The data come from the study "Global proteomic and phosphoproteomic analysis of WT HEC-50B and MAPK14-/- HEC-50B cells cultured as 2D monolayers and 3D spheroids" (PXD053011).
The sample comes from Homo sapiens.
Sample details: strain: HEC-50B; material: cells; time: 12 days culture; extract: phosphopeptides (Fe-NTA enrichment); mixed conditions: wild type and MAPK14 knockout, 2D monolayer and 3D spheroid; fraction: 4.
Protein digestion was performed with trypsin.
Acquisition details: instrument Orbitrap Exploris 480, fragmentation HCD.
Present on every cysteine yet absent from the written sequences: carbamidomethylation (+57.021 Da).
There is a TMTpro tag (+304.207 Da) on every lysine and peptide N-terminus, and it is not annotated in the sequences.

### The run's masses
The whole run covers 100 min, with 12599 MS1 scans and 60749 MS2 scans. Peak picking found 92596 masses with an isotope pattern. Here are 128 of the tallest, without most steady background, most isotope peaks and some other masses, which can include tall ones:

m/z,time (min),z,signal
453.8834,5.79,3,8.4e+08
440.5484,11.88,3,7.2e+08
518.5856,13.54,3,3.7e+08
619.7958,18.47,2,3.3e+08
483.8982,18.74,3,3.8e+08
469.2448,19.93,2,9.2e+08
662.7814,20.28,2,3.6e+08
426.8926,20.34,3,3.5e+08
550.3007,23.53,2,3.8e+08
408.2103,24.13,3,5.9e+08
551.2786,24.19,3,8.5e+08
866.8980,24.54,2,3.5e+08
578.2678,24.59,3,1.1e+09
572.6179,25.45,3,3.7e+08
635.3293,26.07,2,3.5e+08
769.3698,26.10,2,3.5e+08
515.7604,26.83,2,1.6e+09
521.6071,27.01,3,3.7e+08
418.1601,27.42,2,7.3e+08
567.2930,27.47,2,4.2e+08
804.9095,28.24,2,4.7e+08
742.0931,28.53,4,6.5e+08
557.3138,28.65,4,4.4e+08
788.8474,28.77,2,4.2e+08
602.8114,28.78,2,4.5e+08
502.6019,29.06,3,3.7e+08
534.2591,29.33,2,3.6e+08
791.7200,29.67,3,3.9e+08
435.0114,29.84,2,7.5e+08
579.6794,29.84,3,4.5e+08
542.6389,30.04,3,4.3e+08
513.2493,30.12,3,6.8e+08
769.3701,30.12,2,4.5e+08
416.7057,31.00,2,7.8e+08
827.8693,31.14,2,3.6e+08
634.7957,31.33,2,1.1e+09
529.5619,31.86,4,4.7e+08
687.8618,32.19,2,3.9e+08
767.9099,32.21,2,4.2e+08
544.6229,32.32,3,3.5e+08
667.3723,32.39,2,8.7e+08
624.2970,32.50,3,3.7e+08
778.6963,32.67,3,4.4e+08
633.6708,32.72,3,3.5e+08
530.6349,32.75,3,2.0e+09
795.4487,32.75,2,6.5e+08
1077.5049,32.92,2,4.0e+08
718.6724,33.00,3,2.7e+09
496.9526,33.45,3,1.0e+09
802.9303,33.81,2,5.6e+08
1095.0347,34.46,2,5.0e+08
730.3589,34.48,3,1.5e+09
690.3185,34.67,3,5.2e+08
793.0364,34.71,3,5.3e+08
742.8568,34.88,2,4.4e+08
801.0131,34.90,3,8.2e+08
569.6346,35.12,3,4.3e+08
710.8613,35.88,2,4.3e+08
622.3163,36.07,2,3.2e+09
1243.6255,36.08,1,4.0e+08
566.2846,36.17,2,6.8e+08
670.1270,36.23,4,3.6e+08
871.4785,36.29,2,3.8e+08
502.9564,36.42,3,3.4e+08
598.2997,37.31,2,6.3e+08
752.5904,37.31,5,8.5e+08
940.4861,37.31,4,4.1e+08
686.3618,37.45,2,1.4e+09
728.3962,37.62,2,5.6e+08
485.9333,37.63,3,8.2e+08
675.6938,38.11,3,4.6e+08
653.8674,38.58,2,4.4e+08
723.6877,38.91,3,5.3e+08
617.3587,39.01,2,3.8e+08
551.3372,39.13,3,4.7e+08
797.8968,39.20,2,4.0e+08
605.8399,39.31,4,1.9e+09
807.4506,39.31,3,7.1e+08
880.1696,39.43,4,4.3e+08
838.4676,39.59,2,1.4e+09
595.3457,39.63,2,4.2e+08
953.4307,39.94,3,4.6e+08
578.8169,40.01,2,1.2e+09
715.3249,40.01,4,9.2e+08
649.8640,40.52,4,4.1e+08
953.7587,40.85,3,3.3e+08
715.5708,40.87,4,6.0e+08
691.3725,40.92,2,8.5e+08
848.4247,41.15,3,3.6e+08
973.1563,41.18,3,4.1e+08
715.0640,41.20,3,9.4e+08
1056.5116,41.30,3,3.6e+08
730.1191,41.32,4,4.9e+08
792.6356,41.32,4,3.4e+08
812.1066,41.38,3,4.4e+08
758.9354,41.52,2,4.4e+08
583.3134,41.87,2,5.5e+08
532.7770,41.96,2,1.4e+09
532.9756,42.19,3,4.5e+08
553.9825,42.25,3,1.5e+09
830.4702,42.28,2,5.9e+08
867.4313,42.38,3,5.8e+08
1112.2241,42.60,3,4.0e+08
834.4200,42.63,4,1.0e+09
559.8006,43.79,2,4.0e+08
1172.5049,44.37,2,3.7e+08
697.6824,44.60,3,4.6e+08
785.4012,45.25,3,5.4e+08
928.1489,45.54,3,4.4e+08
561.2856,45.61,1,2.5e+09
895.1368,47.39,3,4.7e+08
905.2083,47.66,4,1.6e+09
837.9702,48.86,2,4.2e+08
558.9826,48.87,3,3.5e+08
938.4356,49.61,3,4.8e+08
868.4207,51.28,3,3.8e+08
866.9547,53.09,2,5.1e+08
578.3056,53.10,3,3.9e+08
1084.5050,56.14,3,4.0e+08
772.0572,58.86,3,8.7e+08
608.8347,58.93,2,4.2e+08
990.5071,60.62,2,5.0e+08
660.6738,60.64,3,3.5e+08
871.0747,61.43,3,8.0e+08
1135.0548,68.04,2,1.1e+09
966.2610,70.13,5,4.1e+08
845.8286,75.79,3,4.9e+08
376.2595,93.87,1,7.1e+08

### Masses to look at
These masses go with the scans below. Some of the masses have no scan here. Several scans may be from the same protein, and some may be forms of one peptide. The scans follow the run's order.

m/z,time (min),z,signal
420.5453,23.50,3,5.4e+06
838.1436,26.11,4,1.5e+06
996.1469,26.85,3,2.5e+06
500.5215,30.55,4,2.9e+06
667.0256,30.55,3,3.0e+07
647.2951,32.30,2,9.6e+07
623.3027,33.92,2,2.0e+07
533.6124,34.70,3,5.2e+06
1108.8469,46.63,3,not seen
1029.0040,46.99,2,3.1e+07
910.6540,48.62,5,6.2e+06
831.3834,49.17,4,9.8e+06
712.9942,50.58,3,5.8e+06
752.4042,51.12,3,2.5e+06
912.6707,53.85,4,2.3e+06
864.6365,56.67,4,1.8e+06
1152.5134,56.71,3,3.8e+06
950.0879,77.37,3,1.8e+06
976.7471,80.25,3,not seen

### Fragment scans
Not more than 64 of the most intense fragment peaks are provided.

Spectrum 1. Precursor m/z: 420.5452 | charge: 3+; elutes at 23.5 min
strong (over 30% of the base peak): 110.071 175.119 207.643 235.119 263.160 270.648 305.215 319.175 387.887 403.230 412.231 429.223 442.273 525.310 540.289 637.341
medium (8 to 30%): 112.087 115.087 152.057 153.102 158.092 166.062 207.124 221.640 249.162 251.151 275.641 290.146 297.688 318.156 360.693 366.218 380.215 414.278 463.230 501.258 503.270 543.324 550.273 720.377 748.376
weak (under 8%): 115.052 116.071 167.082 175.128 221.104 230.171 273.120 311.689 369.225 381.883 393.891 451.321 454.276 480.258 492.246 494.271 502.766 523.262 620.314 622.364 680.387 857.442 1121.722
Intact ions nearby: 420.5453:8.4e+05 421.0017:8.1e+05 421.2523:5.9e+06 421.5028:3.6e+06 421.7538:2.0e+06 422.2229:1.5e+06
Fragment annotation: 175.119 (y1) | 290.146 (y2) | 403.230 (y3) | 540.289 (y4) | 270.648 (y4^2) | 637.341 (y5) | 319.175 (y5^2) | 442.273 (b1) | 221.640 (b1^2) | 158.092 (y1-NH3) | 273.120 (y2-NH3) | 523.262 (y4-NH3) | 620.314 (y5-NH3) | 720.377 (y6-H3PO4) | 360.693 (y6-H3PO4^2) | 525.310 (b2-H3PO4) | 263.160 (b2-H3PO4^2) | 622.364 (b3-H3PO4) | 311.689 (b3-H3PO4^2) | 380.215 (b4-H3PO4^2) | 494.271 (b6-H3PO4^2) | 414.278 (a1) | 387.887 (p-H3PO4^3) | 207.124 (int(PH-CO)) | 235.119 (int(PH)) | 251.151 (int(HL)) | 463.230 (int(PHLD)) | 110.071 (imm H) | 112.087 (imm R-NH3) | 305.215 (cleaved tag)
Plausible peptides:
#1 HT[Phospho]PHLDR (0.99)

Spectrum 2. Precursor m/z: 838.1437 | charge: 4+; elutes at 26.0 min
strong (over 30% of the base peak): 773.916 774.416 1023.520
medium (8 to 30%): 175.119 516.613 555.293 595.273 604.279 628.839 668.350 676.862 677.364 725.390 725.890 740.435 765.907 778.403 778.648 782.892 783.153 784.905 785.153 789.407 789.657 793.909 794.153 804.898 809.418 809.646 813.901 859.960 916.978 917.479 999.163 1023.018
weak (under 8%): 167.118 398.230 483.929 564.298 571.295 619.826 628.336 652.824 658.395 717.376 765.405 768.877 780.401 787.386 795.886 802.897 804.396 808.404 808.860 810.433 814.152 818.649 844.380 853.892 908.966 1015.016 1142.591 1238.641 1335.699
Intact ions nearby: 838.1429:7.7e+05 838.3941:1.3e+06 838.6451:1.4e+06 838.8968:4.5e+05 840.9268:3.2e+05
Fragment annotation: 175.119 (y1) | 808.404 (y7) | 628.336 (y11^2) | 676.862 (y12^2) | 725.390 (y13^2) | 483.929 (y13^3) | 773.916 (y14^2) | 859.960 (y16^2) | 916.978 (y17^2) | 1023.018 (y19^2) | 571.295 (y10-NH3^2) | 1238.641 (y11-NH3) | 619.826 (y11-NH3^2) | 1335.699 (y12-NH3) | 668.350 (y12-NH3^2) | 765.405 (y14-NH3^2) | 658.395 (b3-H3PO4) | 398.230 (b4-H3PO4^2) | 604.279 (b8-H3PO4^2) | 628.839 (y11^2 M+1) | 677.364 (y12^2 M+1) | 725.890 (y13^2 M+1) | 765.907 (y14-NH3^2 M+1) | 774.416 (y14^2 M+1) | 1023.520 (y19^2 M+1)
Plausible peptides:
#1 QRS[Phospho]HSGTS[Phospho]PDNTAPPPPPPRPQPSHSR (0.75)
#2 QRS[Phospho]HS[Phospho]GTSPDNTAPPPPPPRPQPSHSR (0.10)
#3 other (0.15)
The site of the modification is ambiguous.

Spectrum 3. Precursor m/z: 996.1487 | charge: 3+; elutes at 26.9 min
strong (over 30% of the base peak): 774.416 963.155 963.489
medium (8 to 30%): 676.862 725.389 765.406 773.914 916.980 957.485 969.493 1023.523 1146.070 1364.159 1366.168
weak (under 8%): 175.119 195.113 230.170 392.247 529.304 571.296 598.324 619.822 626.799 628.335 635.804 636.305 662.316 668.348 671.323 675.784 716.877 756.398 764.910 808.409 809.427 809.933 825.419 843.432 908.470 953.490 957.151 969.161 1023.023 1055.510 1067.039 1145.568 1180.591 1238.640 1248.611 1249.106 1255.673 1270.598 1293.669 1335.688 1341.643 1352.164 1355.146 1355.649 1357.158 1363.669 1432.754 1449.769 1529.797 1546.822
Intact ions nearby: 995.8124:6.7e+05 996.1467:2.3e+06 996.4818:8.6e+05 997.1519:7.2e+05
Fragment annotation: 175.119 (y1) | 808.409 (y7) | 1255.673 (y11) | 628.335 (y11^2) | 676.862 (y12^2) | 1449.769 (y13) | 725.389 (y13^2) | 1546.822 (y14) | 773.914 (y14^2) | 809.427 (y15^2) | 916.980 (y17^2) | 1023.023 (y19^2) | 392.247 (b1) | 529.304 (b2) | 571.296 (y10-NH3^2) | 1238.640 (y11-NH3) | 619.822 (y11-NH3^2) | 1335.688 (y12-NH3) | 668.348 (y12-NH3^2) | 1432.754 (y13-NH3) | 716.877 (y13-NH3^2) | 1529.797 (y14-NH3) | 764.910 (y14-H2O^2) | 765.406 (y14-NH3^2) | 908.470 (y17-NH3^2) | 1248.611 (y24-H3PO4^2) | 598.324 (b3-H2O) | 756.398 (b5-H2O) | 843.432 (b6-H3PO4) | 1055.510 (b8-H3PO4) | 1270.598 (b10-H3PO4) | 635.804 (b10-H3PO4^2) | 675.784 (b10-H2O^2) | 1341.643 (b11-H3PO4) | 671.323 (b11-H3PO4^2) | 963.155 (p-H3PO4^3) | 195.113 (int(PP)) | 636.305 (b10-H3PO4^2 M+1) | 774.416 (y14^2 M+1) | 809.933 (y15^2 M+1) | 963.489 (p-H3PO4^3 M+1) | 1023.523 (y19^2 M+1) | 1249.106 (y24-H3PO4^2 M+1)
Plausible peptides:
#1 SHSGTS[Phospho]PDNTAPPPPPPRPQPSHSR as its M+1 isotope (0.55)
#2 SHS[Phospho]GTSPDNTAPPPPPPRPQPSHSR as its M+1 isotope (0.40)
The site of the modification is ambiguous.

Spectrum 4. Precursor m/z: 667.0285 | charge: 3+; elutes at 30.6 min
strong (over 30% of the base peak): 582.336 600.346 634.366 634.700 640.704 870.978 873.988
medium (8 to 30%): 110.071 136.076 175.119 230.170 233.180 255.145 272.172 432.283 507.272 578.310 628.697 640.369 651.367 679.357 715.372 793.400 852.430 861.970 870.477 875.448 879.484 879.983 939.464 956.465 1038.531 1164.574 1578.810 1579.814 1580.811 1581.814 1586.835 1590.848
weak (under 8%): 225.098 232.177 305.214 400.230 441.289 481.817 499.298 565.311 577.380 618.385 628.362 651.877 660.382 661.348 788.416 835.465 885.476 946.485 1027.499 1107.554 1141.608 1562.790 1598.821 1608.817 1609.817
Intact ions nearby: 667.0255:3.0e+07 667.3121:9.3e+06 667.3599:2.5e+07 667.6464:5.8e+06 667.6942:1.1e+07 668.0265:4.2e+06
Fragment annotation: 175.119 (y1) | 272.172 (y2) | 400.230 (y3) | 499.298 (y4) | 600.346 (y5) | 715.372 (y6) | 852.430 (y7) | 939.464 (y8) | 1038.531 (y9) | 255.145 (y2-NH3) | 582.336 (y5-H2O) | 1107.554 (y10-H3PO4) | 1164.574 (y11-H3PO4) | 432.283 (b3-H3PO4^2) | 481.817 (b4-H3PO4^2) | 565.311 (b5-H2O^2) | 1581.814 (b9-H2O) | 634.366 (p-H3PO4^3) | 661.348 (p-NH3^3) | 110.071 (imm H) | 305.214 (cleaved tag) | 634.700 (p-H3PO4^3 M+1)
Plausible peptides:
#1 KGS[Phospho]VSHDTVQPR (0.99)

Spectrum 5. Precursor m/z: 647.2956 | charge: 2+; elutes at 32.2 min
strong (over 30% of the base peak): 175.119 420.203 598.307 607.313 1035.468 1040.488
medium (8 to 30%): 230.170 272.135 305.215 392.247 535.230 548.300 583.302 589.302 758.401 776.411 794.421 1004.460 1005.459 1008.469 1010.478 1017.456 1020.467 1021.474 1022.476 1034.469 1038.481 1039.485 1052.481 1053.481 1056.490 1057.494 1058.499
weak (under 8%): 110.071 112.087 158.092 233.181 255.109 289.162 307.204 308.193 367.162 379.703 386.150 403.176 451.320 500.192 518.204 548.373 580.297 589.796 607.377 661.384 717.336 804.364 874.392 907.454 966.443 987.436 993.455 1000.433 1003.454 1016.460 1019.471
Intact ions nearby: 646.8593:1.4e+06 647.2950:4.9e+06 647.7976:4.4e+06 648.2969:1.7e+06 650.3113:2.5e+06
Fragment annotation: 175.119 (y1) | 289.162 (y2) | 420.203 (y3) | 535.230 (y4) | 392.247 (b1) | 874.392 (b5) | 158.092 (y1-NH3) | 272.135 (y2-NH3) | 403.176 (y3-NH3) | 518.204 (y4-NH3) | 717.336 (y6-H3PO4) | 804.364 (y7-H3PO4) | 548.300 (b3-H3PO4) | 661.384 (b4-H3PO4) | 776.411 (b5-H3PO4) | 907.454 (b6-H3PO4) | 598.307 (p-H3PO4^2) | 112.087 (imm R-NH3) | 305.215 (cleaved tag)
Plausible peptides:
#1 SSS[Phospho]LDMNR (0.65)
#2 SS[Phospho]SLDMNR (0.35)
The site of the modification is ambiguous.

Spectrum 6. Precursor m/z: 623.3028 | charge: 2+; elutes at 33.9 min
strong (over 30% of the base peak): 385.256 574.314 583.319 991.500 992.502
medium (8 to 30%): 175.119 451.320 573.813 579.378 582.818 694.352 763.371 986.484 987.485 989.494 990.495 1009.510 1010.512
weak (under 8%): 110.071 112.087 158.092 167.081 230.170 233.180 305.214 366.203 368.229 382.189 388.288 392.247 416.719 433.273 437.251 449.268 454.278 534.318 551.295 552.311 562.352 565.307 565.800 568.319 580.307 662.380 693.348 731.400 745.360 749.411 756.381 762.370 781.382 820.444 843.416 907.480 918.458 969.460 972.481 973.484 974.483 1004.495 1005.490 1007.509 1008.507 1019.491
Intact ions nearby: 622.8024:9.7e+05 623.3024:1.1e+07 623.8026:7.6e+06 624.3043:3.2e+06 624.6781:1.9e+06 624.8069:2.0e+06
Fragment annotation: 175.119 (y1) | 385.256 (y3) | 392.247 (b1) | 449.268 (b2) | 580.307 (b3) | 694.352 (b4) | 158.092 (y1-NH3) | 368.229 (y3-NH3) | 454.278 (y4-H3PO4) | 568.319 (y5-H3PO4) | 756.381 (y7-H3PO4) | 763.371 (b5-H3PO4) | 552.311 (a3) | 574.314 (p-H3PO4^2) | 112.087 (imm R-NH3) | 305.214 (cleaved tag)
Plausible peptides:
#1 SGMNS[Phospho]PLR (0.99)

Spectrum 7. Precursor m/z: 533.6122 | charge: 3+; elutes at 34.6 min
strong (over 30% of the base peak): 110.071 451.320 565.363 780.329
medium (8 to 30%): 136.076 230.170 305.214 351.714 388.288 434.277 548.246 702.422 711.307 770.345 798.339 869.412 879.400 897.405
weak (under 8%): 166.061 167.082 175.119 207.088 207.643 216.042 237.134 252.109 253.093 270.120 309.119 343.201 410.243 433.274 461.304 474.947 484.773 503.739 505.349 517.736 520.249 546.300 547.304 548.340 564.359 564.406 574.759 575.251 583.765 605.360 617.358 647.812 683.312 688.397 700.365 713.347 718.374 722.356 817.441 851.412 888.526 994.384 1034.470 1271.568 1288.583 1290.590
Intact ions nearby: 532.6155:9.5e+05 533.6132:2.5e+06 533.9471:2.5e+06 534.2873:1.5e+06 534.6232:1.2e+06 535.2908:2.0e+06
Fragment annotation: 451.320 (y1) | 565.363 (y2) | 702.422 (y3) | 351.714 (y3^2) | 888.526 (y5) | 548.246 (b1) | 711.307 (b2) | 798.339 (b3) | 897.405 (b4) | 1034.470 (b5) | 517.736 (b5^2) | 574.759 (b6^2) | 548.340 (y2-NH3) | 343.201 (y3-NH3^2) | 780.329 (b3-H2O) | 879.400 (b4-H2O) | 520.249 (a1) | 683.312 (a2) | 770.345 (a3) | 869.412 (a4) | 237.134 (int(VH)) | 252.109 (int(HN)) | 110.071 (imm H) | 136.076 (imm Y) | 216.042 (imm Y(ph)) | 305.214 (cleaved tag)
Plausible peptides:
#1 Y[Phospho]YSVHNK (0.99)

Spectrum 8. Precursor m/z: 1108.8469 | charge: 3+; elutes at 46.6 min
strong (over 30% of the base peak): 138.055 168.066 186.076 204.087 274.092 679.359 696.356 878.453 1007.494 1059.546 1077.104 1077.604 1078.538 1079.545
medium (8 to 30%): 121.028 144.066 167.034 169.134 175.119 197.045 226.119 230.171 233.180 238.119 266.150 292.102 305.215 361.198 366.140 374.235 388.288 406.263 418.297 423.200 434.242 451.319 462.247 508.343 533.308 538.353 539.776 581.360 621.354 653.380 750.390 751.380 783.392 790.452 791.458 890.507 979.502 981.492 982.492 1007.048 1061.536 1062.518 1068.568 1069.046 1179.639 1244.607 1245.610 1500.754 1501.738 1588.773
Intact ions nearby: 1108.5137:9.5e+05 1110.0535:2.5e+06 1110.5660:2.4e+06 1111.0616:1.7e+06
Fragment annotation: 175.119 (y1) | 361.198 (y2) | 462.247 (y3) | 696.356 (y5) | 783.392 (y6) | 981.492 (y8) | 1078.538 (y9) | 539.776 (y9^2) | 406.263 (b1) | 679.359 (b4) | 750.390 (b5) | 878.453 (b6) | 1007.494 (b7) | 1244.607 (b10-H3PO4) | 979.502 (a7) | 423.200 (int(TSPH)) | 305.215 (cleaved tag) | 982.492 (y8 M+1) | 1079.545 (y9 M+1) | 1245.610 (b10-H3PO4 M+1)
Plausible peptides:
#1 TSADAQEPAS[Phospho]PVVSPQQS[Phospho]PPTSPHTWR as its M+2 isotope (0.50)
#2 TSADAQEPASPVVS[Phospho]PQQS[Phospho]PPTSPHTWR as its M+2 isotope (0.30)
#3 TSADAQEPAS[Phospho]PVVS[Phospho]PQQSPPTSPHTWR as its M+2 isotope (0.15)
The site of the modification is ambiguous.

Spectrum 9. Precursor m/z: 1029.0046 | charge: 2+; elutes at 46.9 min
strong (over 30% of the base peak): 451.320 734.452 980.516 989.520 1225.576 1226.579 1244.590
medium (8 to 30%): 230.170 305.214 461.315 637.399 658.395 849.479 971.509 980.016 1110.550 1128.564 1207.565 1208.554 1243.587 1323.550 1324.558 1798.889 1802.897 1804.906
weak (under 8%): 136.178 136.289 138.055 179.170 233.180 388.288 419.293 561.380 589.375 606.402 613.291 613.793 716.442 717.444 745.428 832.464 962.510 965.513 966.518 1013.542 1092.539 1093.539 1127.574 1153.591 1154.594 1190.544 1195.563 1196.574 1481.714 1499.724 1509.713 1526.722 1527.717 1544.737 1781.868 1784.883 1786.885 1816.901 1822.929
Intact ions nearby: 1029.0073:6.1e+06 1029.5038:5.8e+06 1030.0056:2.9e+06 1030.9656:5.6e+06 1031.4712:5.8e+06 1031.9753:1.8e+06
Fragment annotation: 451.320 (y1) | 637.399 (y2) | 734.452 (y3) | 849.479 (y4) | 1127.574 (y6) | 461.315 (b1) | 589.375 (b2) | 1323.550 (b8) | 716.442 (y3-H2O) | 658.395 (b3-H2O) | 745.428 (b4-H2O) | 832.464 (b5-H3PO4) | 1110.550 (b7-H3PO4) | 1225.576 (b8-H3PO4) | 613.291 (b8-H3PO4^2) | 561.380 (a2) | 980.016 (p-H3PO4^2) | 305.214 (cleaved tag) | 613.793 (b8-H3PO4^2 M+1) | 1226.579 (b8-H3PO4 M+1)
Plausible peptides:
#1 RQSSS[Phospho]YDDPWK (0.40)
#2 RQS[Phospho]SSYDDPWK (0.40)
#3 RQSS[Phospho]SYDDPWK (0.20)
The site of the modification is ambiguous.

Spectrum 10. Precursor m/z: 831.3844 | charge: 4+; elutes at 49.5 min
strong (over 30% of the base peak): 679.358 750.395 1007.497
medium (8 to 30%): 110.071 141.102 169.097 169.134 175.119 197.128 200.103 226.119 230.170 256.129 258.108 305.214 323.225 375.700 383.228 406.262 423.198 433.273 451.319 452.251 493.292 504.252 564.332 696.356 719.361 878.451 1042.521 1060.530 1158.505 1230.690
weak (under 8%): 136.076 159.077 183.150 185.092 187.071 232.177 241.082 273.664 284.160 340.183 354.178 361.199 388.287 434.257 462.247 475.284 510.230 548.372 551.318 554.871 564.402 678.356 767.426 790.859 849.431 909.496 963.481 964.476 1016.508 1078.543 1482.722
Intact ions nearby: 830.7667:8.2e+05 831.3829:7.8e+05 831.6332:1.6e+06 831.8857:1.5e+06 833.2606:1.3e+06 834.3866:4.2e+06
Fragment annotation: 175.119 (y1) | 361.199 (y2) | 462.247 (y3) | 696.356 (y5) | 1158.505 (y9) | 406.262 (b1) | 493.292 (b2) | 564.332 (b3) | 679.358 (b4) | 750.395 (b5) | 878.451 (b6) | 1007.497 (b7) | 963.481 (y8-H3PO4) | 1060.530 (y9-H3PO4) | 790.859 (y13-H3PO4^2) | 475.284 (b2-H2O) | 141.102 (int(PA-CO)) | 159.077 (int(SA)) | 169.097 (int(PA)) | 169.134 (int(PV-CO)) | 185.092 (int(SP)) | 187.071 (int(AD)) | 197.128 (int(PV)) | 200.103 (int(AQ)) | 226.119 (int(PQ)) | 256.129 (int(PAS)) | 258.108 (int(QE)) | 284.160 (int(SPV)) | 354.178 (int(PQQ)) | 383.228 (int(SPVV)) | 452.251 (int(PASPV)) | 551.318 (int(PASPVV)) | 110.071 (imm H) | 305.214 (cleaved tag) | 964.476 (y8-H3PO4 M+1)
Plausible peptides:
#1 TSADAQEPASPVVSPQQS[Phospho]PPTS[Phospho]PHTWR (0.80)
#2 TSADAQEPASPVVSPQQS[Phospho]PPT[Phospho]SPHTWR (0.10)
#3 other (0.10)
The site of the modification is ambiguous.

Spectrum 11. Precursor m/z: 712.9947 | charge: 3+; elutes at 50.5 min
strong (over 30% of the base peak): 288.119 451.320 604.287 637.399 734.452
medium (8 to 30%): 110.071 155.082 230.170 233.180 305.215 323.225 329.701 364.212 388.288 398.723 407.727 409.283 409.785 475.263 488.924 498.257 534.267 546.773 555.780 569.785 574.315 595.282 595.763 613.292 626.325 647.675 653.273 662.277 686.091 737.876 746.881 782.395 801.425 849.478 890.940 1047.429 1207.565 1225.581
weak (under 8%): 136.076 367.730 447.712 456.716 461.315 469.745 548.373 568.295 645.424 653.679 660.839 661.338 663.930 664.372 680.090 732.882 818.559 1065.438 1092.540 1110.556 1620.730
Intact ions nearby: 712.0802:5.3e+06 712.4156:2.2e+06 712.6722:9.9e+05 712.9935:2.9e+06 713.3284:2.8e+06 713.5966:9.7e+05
Fragment annotation: 451.320 (y1) | 637.399 (y2) | 734.452 (y3) | 367.730 (y3^2) | 849.478 (y4) | 461.315 (b1) | 555.780 (y6-NH3^2) | 329.701 (b3-H3PO4^2) | 456.716 (b5-H3PO4^2) | 595.763 (b7-H3PO4^2) | 653.273 (b8-H3PO4^2) | 136.076 (imm Y) | 305.215 (cleaved tag)
Plausible peptides:
#1 RQS[Phospho]S[Phospho]SYDDPWK (0.45)
#2 RQS[Phospho]SS[Phospho]YDDPWK (0.45)
The site of the modification is ambiguous.

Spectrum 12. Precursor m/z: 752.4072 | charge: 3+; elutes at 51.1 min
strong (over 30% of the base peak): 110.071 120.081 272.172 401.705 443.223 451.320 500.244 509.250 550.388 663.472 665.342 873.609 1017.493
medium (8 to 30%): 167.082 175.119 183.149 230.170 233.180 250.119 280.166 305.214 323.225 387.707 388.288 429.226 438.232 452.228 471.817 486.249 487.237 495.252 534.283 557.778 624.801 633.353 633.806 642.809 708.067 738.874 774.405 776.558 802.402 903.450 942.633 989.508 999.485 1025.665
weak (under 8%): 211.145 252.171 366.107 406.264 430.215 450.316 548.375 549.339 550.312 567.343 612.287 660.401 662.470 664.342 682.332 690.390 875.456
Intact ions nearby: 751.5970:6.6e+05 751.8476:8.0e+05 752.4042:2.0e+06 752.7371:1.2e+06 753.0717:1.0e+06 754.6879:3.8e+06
Fragment annotation: 451.320 (y1) | 550.388 (y2) | 663.472 (y3) | 776.558 (y4) | 873.609 (y5) | 406.264 (b1) | 550.312 (b3) | 665.342 (b4) | 802.402 (b5) | 401.705 (b5^2) | 903.450 (b6) | 452.228 (b6^2) | 1017.493 (b7) | 509.250 (b7^2) | 557.778 (b8^2) | 942.633 (y6-H3PO4) | 471.817 (y6-H3PO4^2) | 443.223 (b6-H2O^2) | 999.485 (b7-H2O) | 500.244 (b7-H2O^2) | 642.809 (b10-H3PO4^2) | 774.405 (a5) | 875.456 (a6) | 183.149 (int(PL-CO)) | 211.145 (int(PL)) | 366.107 (int(PTS[Phospho])) | 110.071 (imm H) | 305.214 (cleaved tag)
Plausible peptides:
#1 TGSDHTNPTS[Phospho]PLLVK (0.98)

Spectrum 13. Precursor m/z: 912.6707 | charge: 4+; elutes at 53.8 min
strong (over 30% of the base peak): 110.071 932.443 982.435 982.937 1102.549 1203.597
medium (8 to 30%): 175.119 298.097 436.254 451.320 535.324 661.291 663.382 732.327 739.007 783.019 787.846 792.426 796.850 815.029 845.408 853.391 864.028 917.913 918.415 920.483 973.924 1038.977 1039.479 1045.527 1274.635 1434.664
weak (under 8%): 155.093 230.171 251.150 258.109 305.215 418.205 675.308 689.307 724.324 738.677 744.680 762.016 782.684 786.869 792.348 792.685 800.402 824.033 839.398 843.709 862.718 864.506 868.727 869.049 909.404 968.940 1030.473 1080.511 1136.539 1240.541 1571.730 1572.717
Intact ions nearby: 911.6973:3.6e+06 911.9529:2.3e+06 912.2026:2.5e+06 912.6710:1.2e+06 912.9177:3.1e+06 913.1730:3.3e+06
Fragment annotation: 175.119 (y1) | 418.205 (y3) | 661.291 (y5) | 732.327 (y6) | 845.408 (y7) | 932.443 (y8) | 1045.527 (y9) | 1102.549 (y10) | 1203.597 (y11) | 1274.635 (y12) | 1434.664 (y13) | 1571.730 (y14) | 436.254 (b1) | 535.324 (b2) | 663.382 (b3) | 792.426 (b4) | 920.483 (b5) | 1080.511 (b6) | 1240.541 (b7) | 689.307 (b8^2) | 796.850 (b10^2) | 853.391 (b11^2) | 917.913 (b12^2) | 982.435 (b13^2) | 1038.977 (b14^2) | 738.677 (b15^3) | 787.846 (b10-H2O^2) | 909.404 (b12-NH3^2) | 973.924 (b13-NH3^2) | 1030.473 (b14-NH3^2) | 251.150 (int(LH)) | 258.109 (int(QE)) | 298.097 (int(CH)) | 110.071 (imm H) | 305.215 (cleaved tag) | 739.007 (b15^3 M+1) | 918.415 (b12^2 M+1) | 982.937 (b13^2 M+1) | 1039.479 (b14^2 M+1)
Plausible peptides:
#1 MVQEQCCHSQLEELHCATGISLANEQDR (0.99)

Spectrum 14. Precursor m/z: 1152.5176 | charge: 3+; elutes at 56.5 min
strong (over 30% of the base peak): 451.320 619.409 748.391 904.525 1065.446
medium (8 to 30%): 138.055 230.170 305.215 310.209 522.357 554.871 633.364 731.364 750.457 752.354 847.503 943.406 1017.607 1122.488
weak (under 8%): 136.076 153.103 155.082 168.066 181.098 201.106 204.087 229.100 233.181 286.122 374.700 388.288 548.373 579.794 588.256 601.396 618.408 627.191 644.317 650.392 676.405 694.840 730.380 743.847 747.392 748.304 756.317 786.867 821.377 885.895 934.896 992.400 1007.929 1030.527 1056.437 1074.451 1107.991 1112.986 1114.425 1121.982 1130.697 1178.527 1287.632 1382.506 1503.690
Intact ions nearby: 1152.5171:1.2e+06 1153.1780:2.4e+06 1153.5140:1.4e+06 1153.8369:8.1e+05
Fragment annotation: 451.320 (y1) | 522.357 (y2) | 619.409 (y3) | 310.209 (y3^2) | 750.457 (y4) | 847.503 (y5) | 904.525 (y6) | 1017.607 (y7) | 1130.697 (y8) | 633.364 (b3) | 748.391 (b4) | 374.700 (b4^2) | 1030.527 (b7) | 579.794 (b8^2) | 1287.632 (b9) | 644.317 (b9^2) | 694.840 (b10^2) | 1503.690 (b11) | 752.354 (b11^2) | 601.396 (y3-H2O) | 730.380 (b4-H2O) | 731.364 (b4-NH3) | 743.847 (b11-NH3^2) | 786.867 (b12-H3PO4^2) | 992.400 (b15-H3PO4^2) | 1114.425 (b17-H3PO4^2) | 155.082 (int(PG)) | 201.106 (int(PM-CO)) | 229.100 (int(PM)) | 286.122 (int(GPM)) | 305.215 (cleaved tag)
Plausible peptides:
#1 GRDDPGQQETDS[Phospho]S[Phospho]EDEDIIGPMPAK (0.99)

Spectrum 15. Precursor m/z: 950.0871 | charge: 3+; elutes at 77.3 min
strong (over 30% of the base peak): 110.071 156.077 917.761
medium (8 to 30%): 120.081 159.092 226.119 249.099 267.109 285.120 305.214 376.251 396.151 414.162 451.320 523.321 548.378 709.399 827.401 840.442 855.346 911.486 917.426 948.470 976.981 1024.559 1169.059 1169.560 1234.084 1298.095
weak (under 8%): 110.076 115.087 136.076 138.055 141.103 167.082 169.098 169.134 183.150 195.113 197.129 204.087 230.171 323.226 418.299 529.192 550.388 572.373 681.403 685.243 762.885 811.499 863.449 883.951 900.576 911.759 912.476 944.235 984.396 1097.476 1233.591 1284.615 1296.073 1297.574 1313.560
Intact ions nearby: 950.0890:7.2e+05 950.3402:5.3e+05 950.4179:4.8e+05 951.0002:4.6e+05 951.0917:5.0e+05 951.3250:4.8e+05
Fragment annotation: 156.077 (y1) | 285.120 (y2) | 414.162 (y3) | 529.192 (y4) | 376.251 (b1) | 523.321 (b2) | 709.399 (b3) | 840.442 (b4) | 911.486 (b5) | 1024.559 (b6) | 762.885 (b11^2) | 827.401 (b12^2) | 883.951 (b13^2) | 948.470 (b14^2) | 976.981 (b15^2) | 267.109 (y2-H2O) | 396.151 (y3-H2O) | 685.243 (y6-H3PO4) | 855.346 (y8-H3PO4) | 984.396 (y9-H3PO4) | 1097.476 (y10-H3PO4) | 1169.059 (b19-H3PO4^2) | 1233.591 (b20-H3PO4^2) | 1298.095 (b21-H3PO4^2) | 681.403 (a3) | 917.426 (p-H3PO4^3) | 110.071 (imm H) | 120.081 (imm F) | 159.092 (imm W) | 305.214 (cleaved tag) | 917.761 (p-H3PO4^3 M+1) | 1169.560 (b19-H3PO4^2 M+1) | 1234.084 (b20-H3PO4^2 M+1)
Plausible peptides:
#1 AFWMAIGGDRDEIEGLSS[Phospho]DEEH (0.55)
#2 AFWMAIGGDRDEIEGLS[Phospho]SDEEH (0.45)
The site of the modification is ambiguous.

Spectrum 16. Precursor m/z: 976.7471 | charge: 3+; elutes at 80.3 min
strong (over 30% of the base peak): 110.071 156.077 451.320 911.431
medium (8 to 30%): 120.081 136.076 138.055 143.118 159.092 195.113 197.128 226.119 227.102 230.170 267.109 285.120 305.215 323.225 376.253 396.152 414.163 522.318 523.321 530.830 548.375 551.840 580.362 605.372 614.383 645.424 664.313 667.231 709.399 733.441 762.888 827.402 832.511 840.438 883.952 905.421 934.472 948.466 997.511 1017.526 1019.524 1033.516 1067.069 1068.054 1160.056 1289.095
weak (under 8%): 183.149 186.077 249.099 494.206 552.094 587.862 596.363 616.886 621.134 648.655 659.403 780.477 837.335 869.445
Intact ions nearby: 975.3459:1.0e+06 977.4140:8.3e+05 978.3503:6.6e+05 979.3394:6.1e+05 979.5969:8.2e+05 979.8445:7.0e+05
Fragment annotation: 156.077 (y1) | 285.120 (y2) | 414.163 (y3) | 376.253 (b1) | 523.321 (b2) | 709.399 (b3) | 840.438 (b4) | 762.888 (b11^2) | 827.402 (b12^2) | 883.952 (b13^2) | 948.466 (b14^2) | 1033.516 (b16^2) | 267.109 (y2-H2O) | 396.152 (y3-H2O) | 110.071 (imm H) | 120.081 (imm F) | 159.092 (imm W) | 305.215 (cleaved tag)
Plausible peptides:
#1 AFWMAIGGDRDEIEGLS[Phospho]S[Phospho]DEEH (0.99)

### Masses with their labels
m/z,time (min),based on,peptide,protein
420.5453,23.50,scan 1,HT[Phospho]PHLDR,MET
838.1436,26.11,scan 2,QRS[Phospho]HSGTS[Phospho]PDNTAPPPPPPRPQPSHSR (site uncertain),REPS1
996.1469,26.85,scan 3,SHSGTS[Phospho]PDNTAPPPPPPRPQPSHSR as its M+1 isotope (site uncertain),REPS1
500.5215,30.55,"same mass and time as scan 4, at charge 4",KGS[Phospho]VSHDTVQPR,REPS1
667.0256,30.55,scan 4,KGS[Phospho]VSHDTVQPR,REPS1
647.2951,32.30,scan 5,SSS[Phospho]LDMNR (site uncertain),REPS1
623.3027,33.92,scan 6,SGMNS[Phospho]PLR,ZNF148
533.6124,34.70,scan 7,Y[Phospho]YSVHNK,MET
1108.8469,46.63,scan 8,TSADAQEPAS[Phospho]PVVSPQQS[Phospho]PPTSPHTWR as its M+2 isotope (site uncertain),REPS1
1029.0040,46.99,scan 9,RQSSS[Phospho]YDDPWK (site uncertain),REPS1
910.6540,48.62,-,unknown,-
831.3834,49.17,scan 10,TSADAQEPASPVVSPQQS[Phospho]PPTS[Phospho]PHTWR (site uncertain),REPS1
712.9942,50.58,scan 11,RQS[Phospho]S[Phospho]SYDDPWK (site uncertain),REPS1
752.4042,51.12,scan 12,TGSDHTNPTS[Phospho]PLLVK,REPS1
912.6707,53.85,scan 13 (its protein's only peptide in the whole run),MVQEQCCHSQLEELHCATGISLANEQDR,FBLN1 (rests on one peptide)
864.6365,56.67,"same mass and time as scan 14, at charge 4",GRDDPGQQETDS[Phospho]S[Phospho]EDEDIIGPMPAK,GPALPP1
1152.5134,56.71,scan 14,GRDDPGQQETDS[Phospho]S[Phospho]EDEDIIGPMPAK,GPALPP1
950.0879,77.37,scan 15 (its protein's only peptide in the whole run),AFWMAIGGDRDEIEGLSS[Phospho]DEEH (site uncertain),AAGAB (rests on one peptide)
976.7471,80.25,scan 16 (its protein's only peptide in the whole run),AFWMAIGGDRDEIEGLS[Phospho]S[Phospho]DEEH,AAGAB (rests on one peptide)

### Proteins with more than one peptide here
- Scans 1 and 7: 2 peptides of Hepatocyte growth factor receptor (MET, P08581). These scans cover residues 976-982 and 1234-1240 of its 1390 residues.
- Scans 2, 3, 4, 5, 8, 9, 10, 11 and 12: 7 peptides of RalBP1-associated Eps domain-containing protein 1 (REPS1, Q96D71). These scans cover residues 141-179, 270-280, 473-487 and 533-567 of its 796 residues.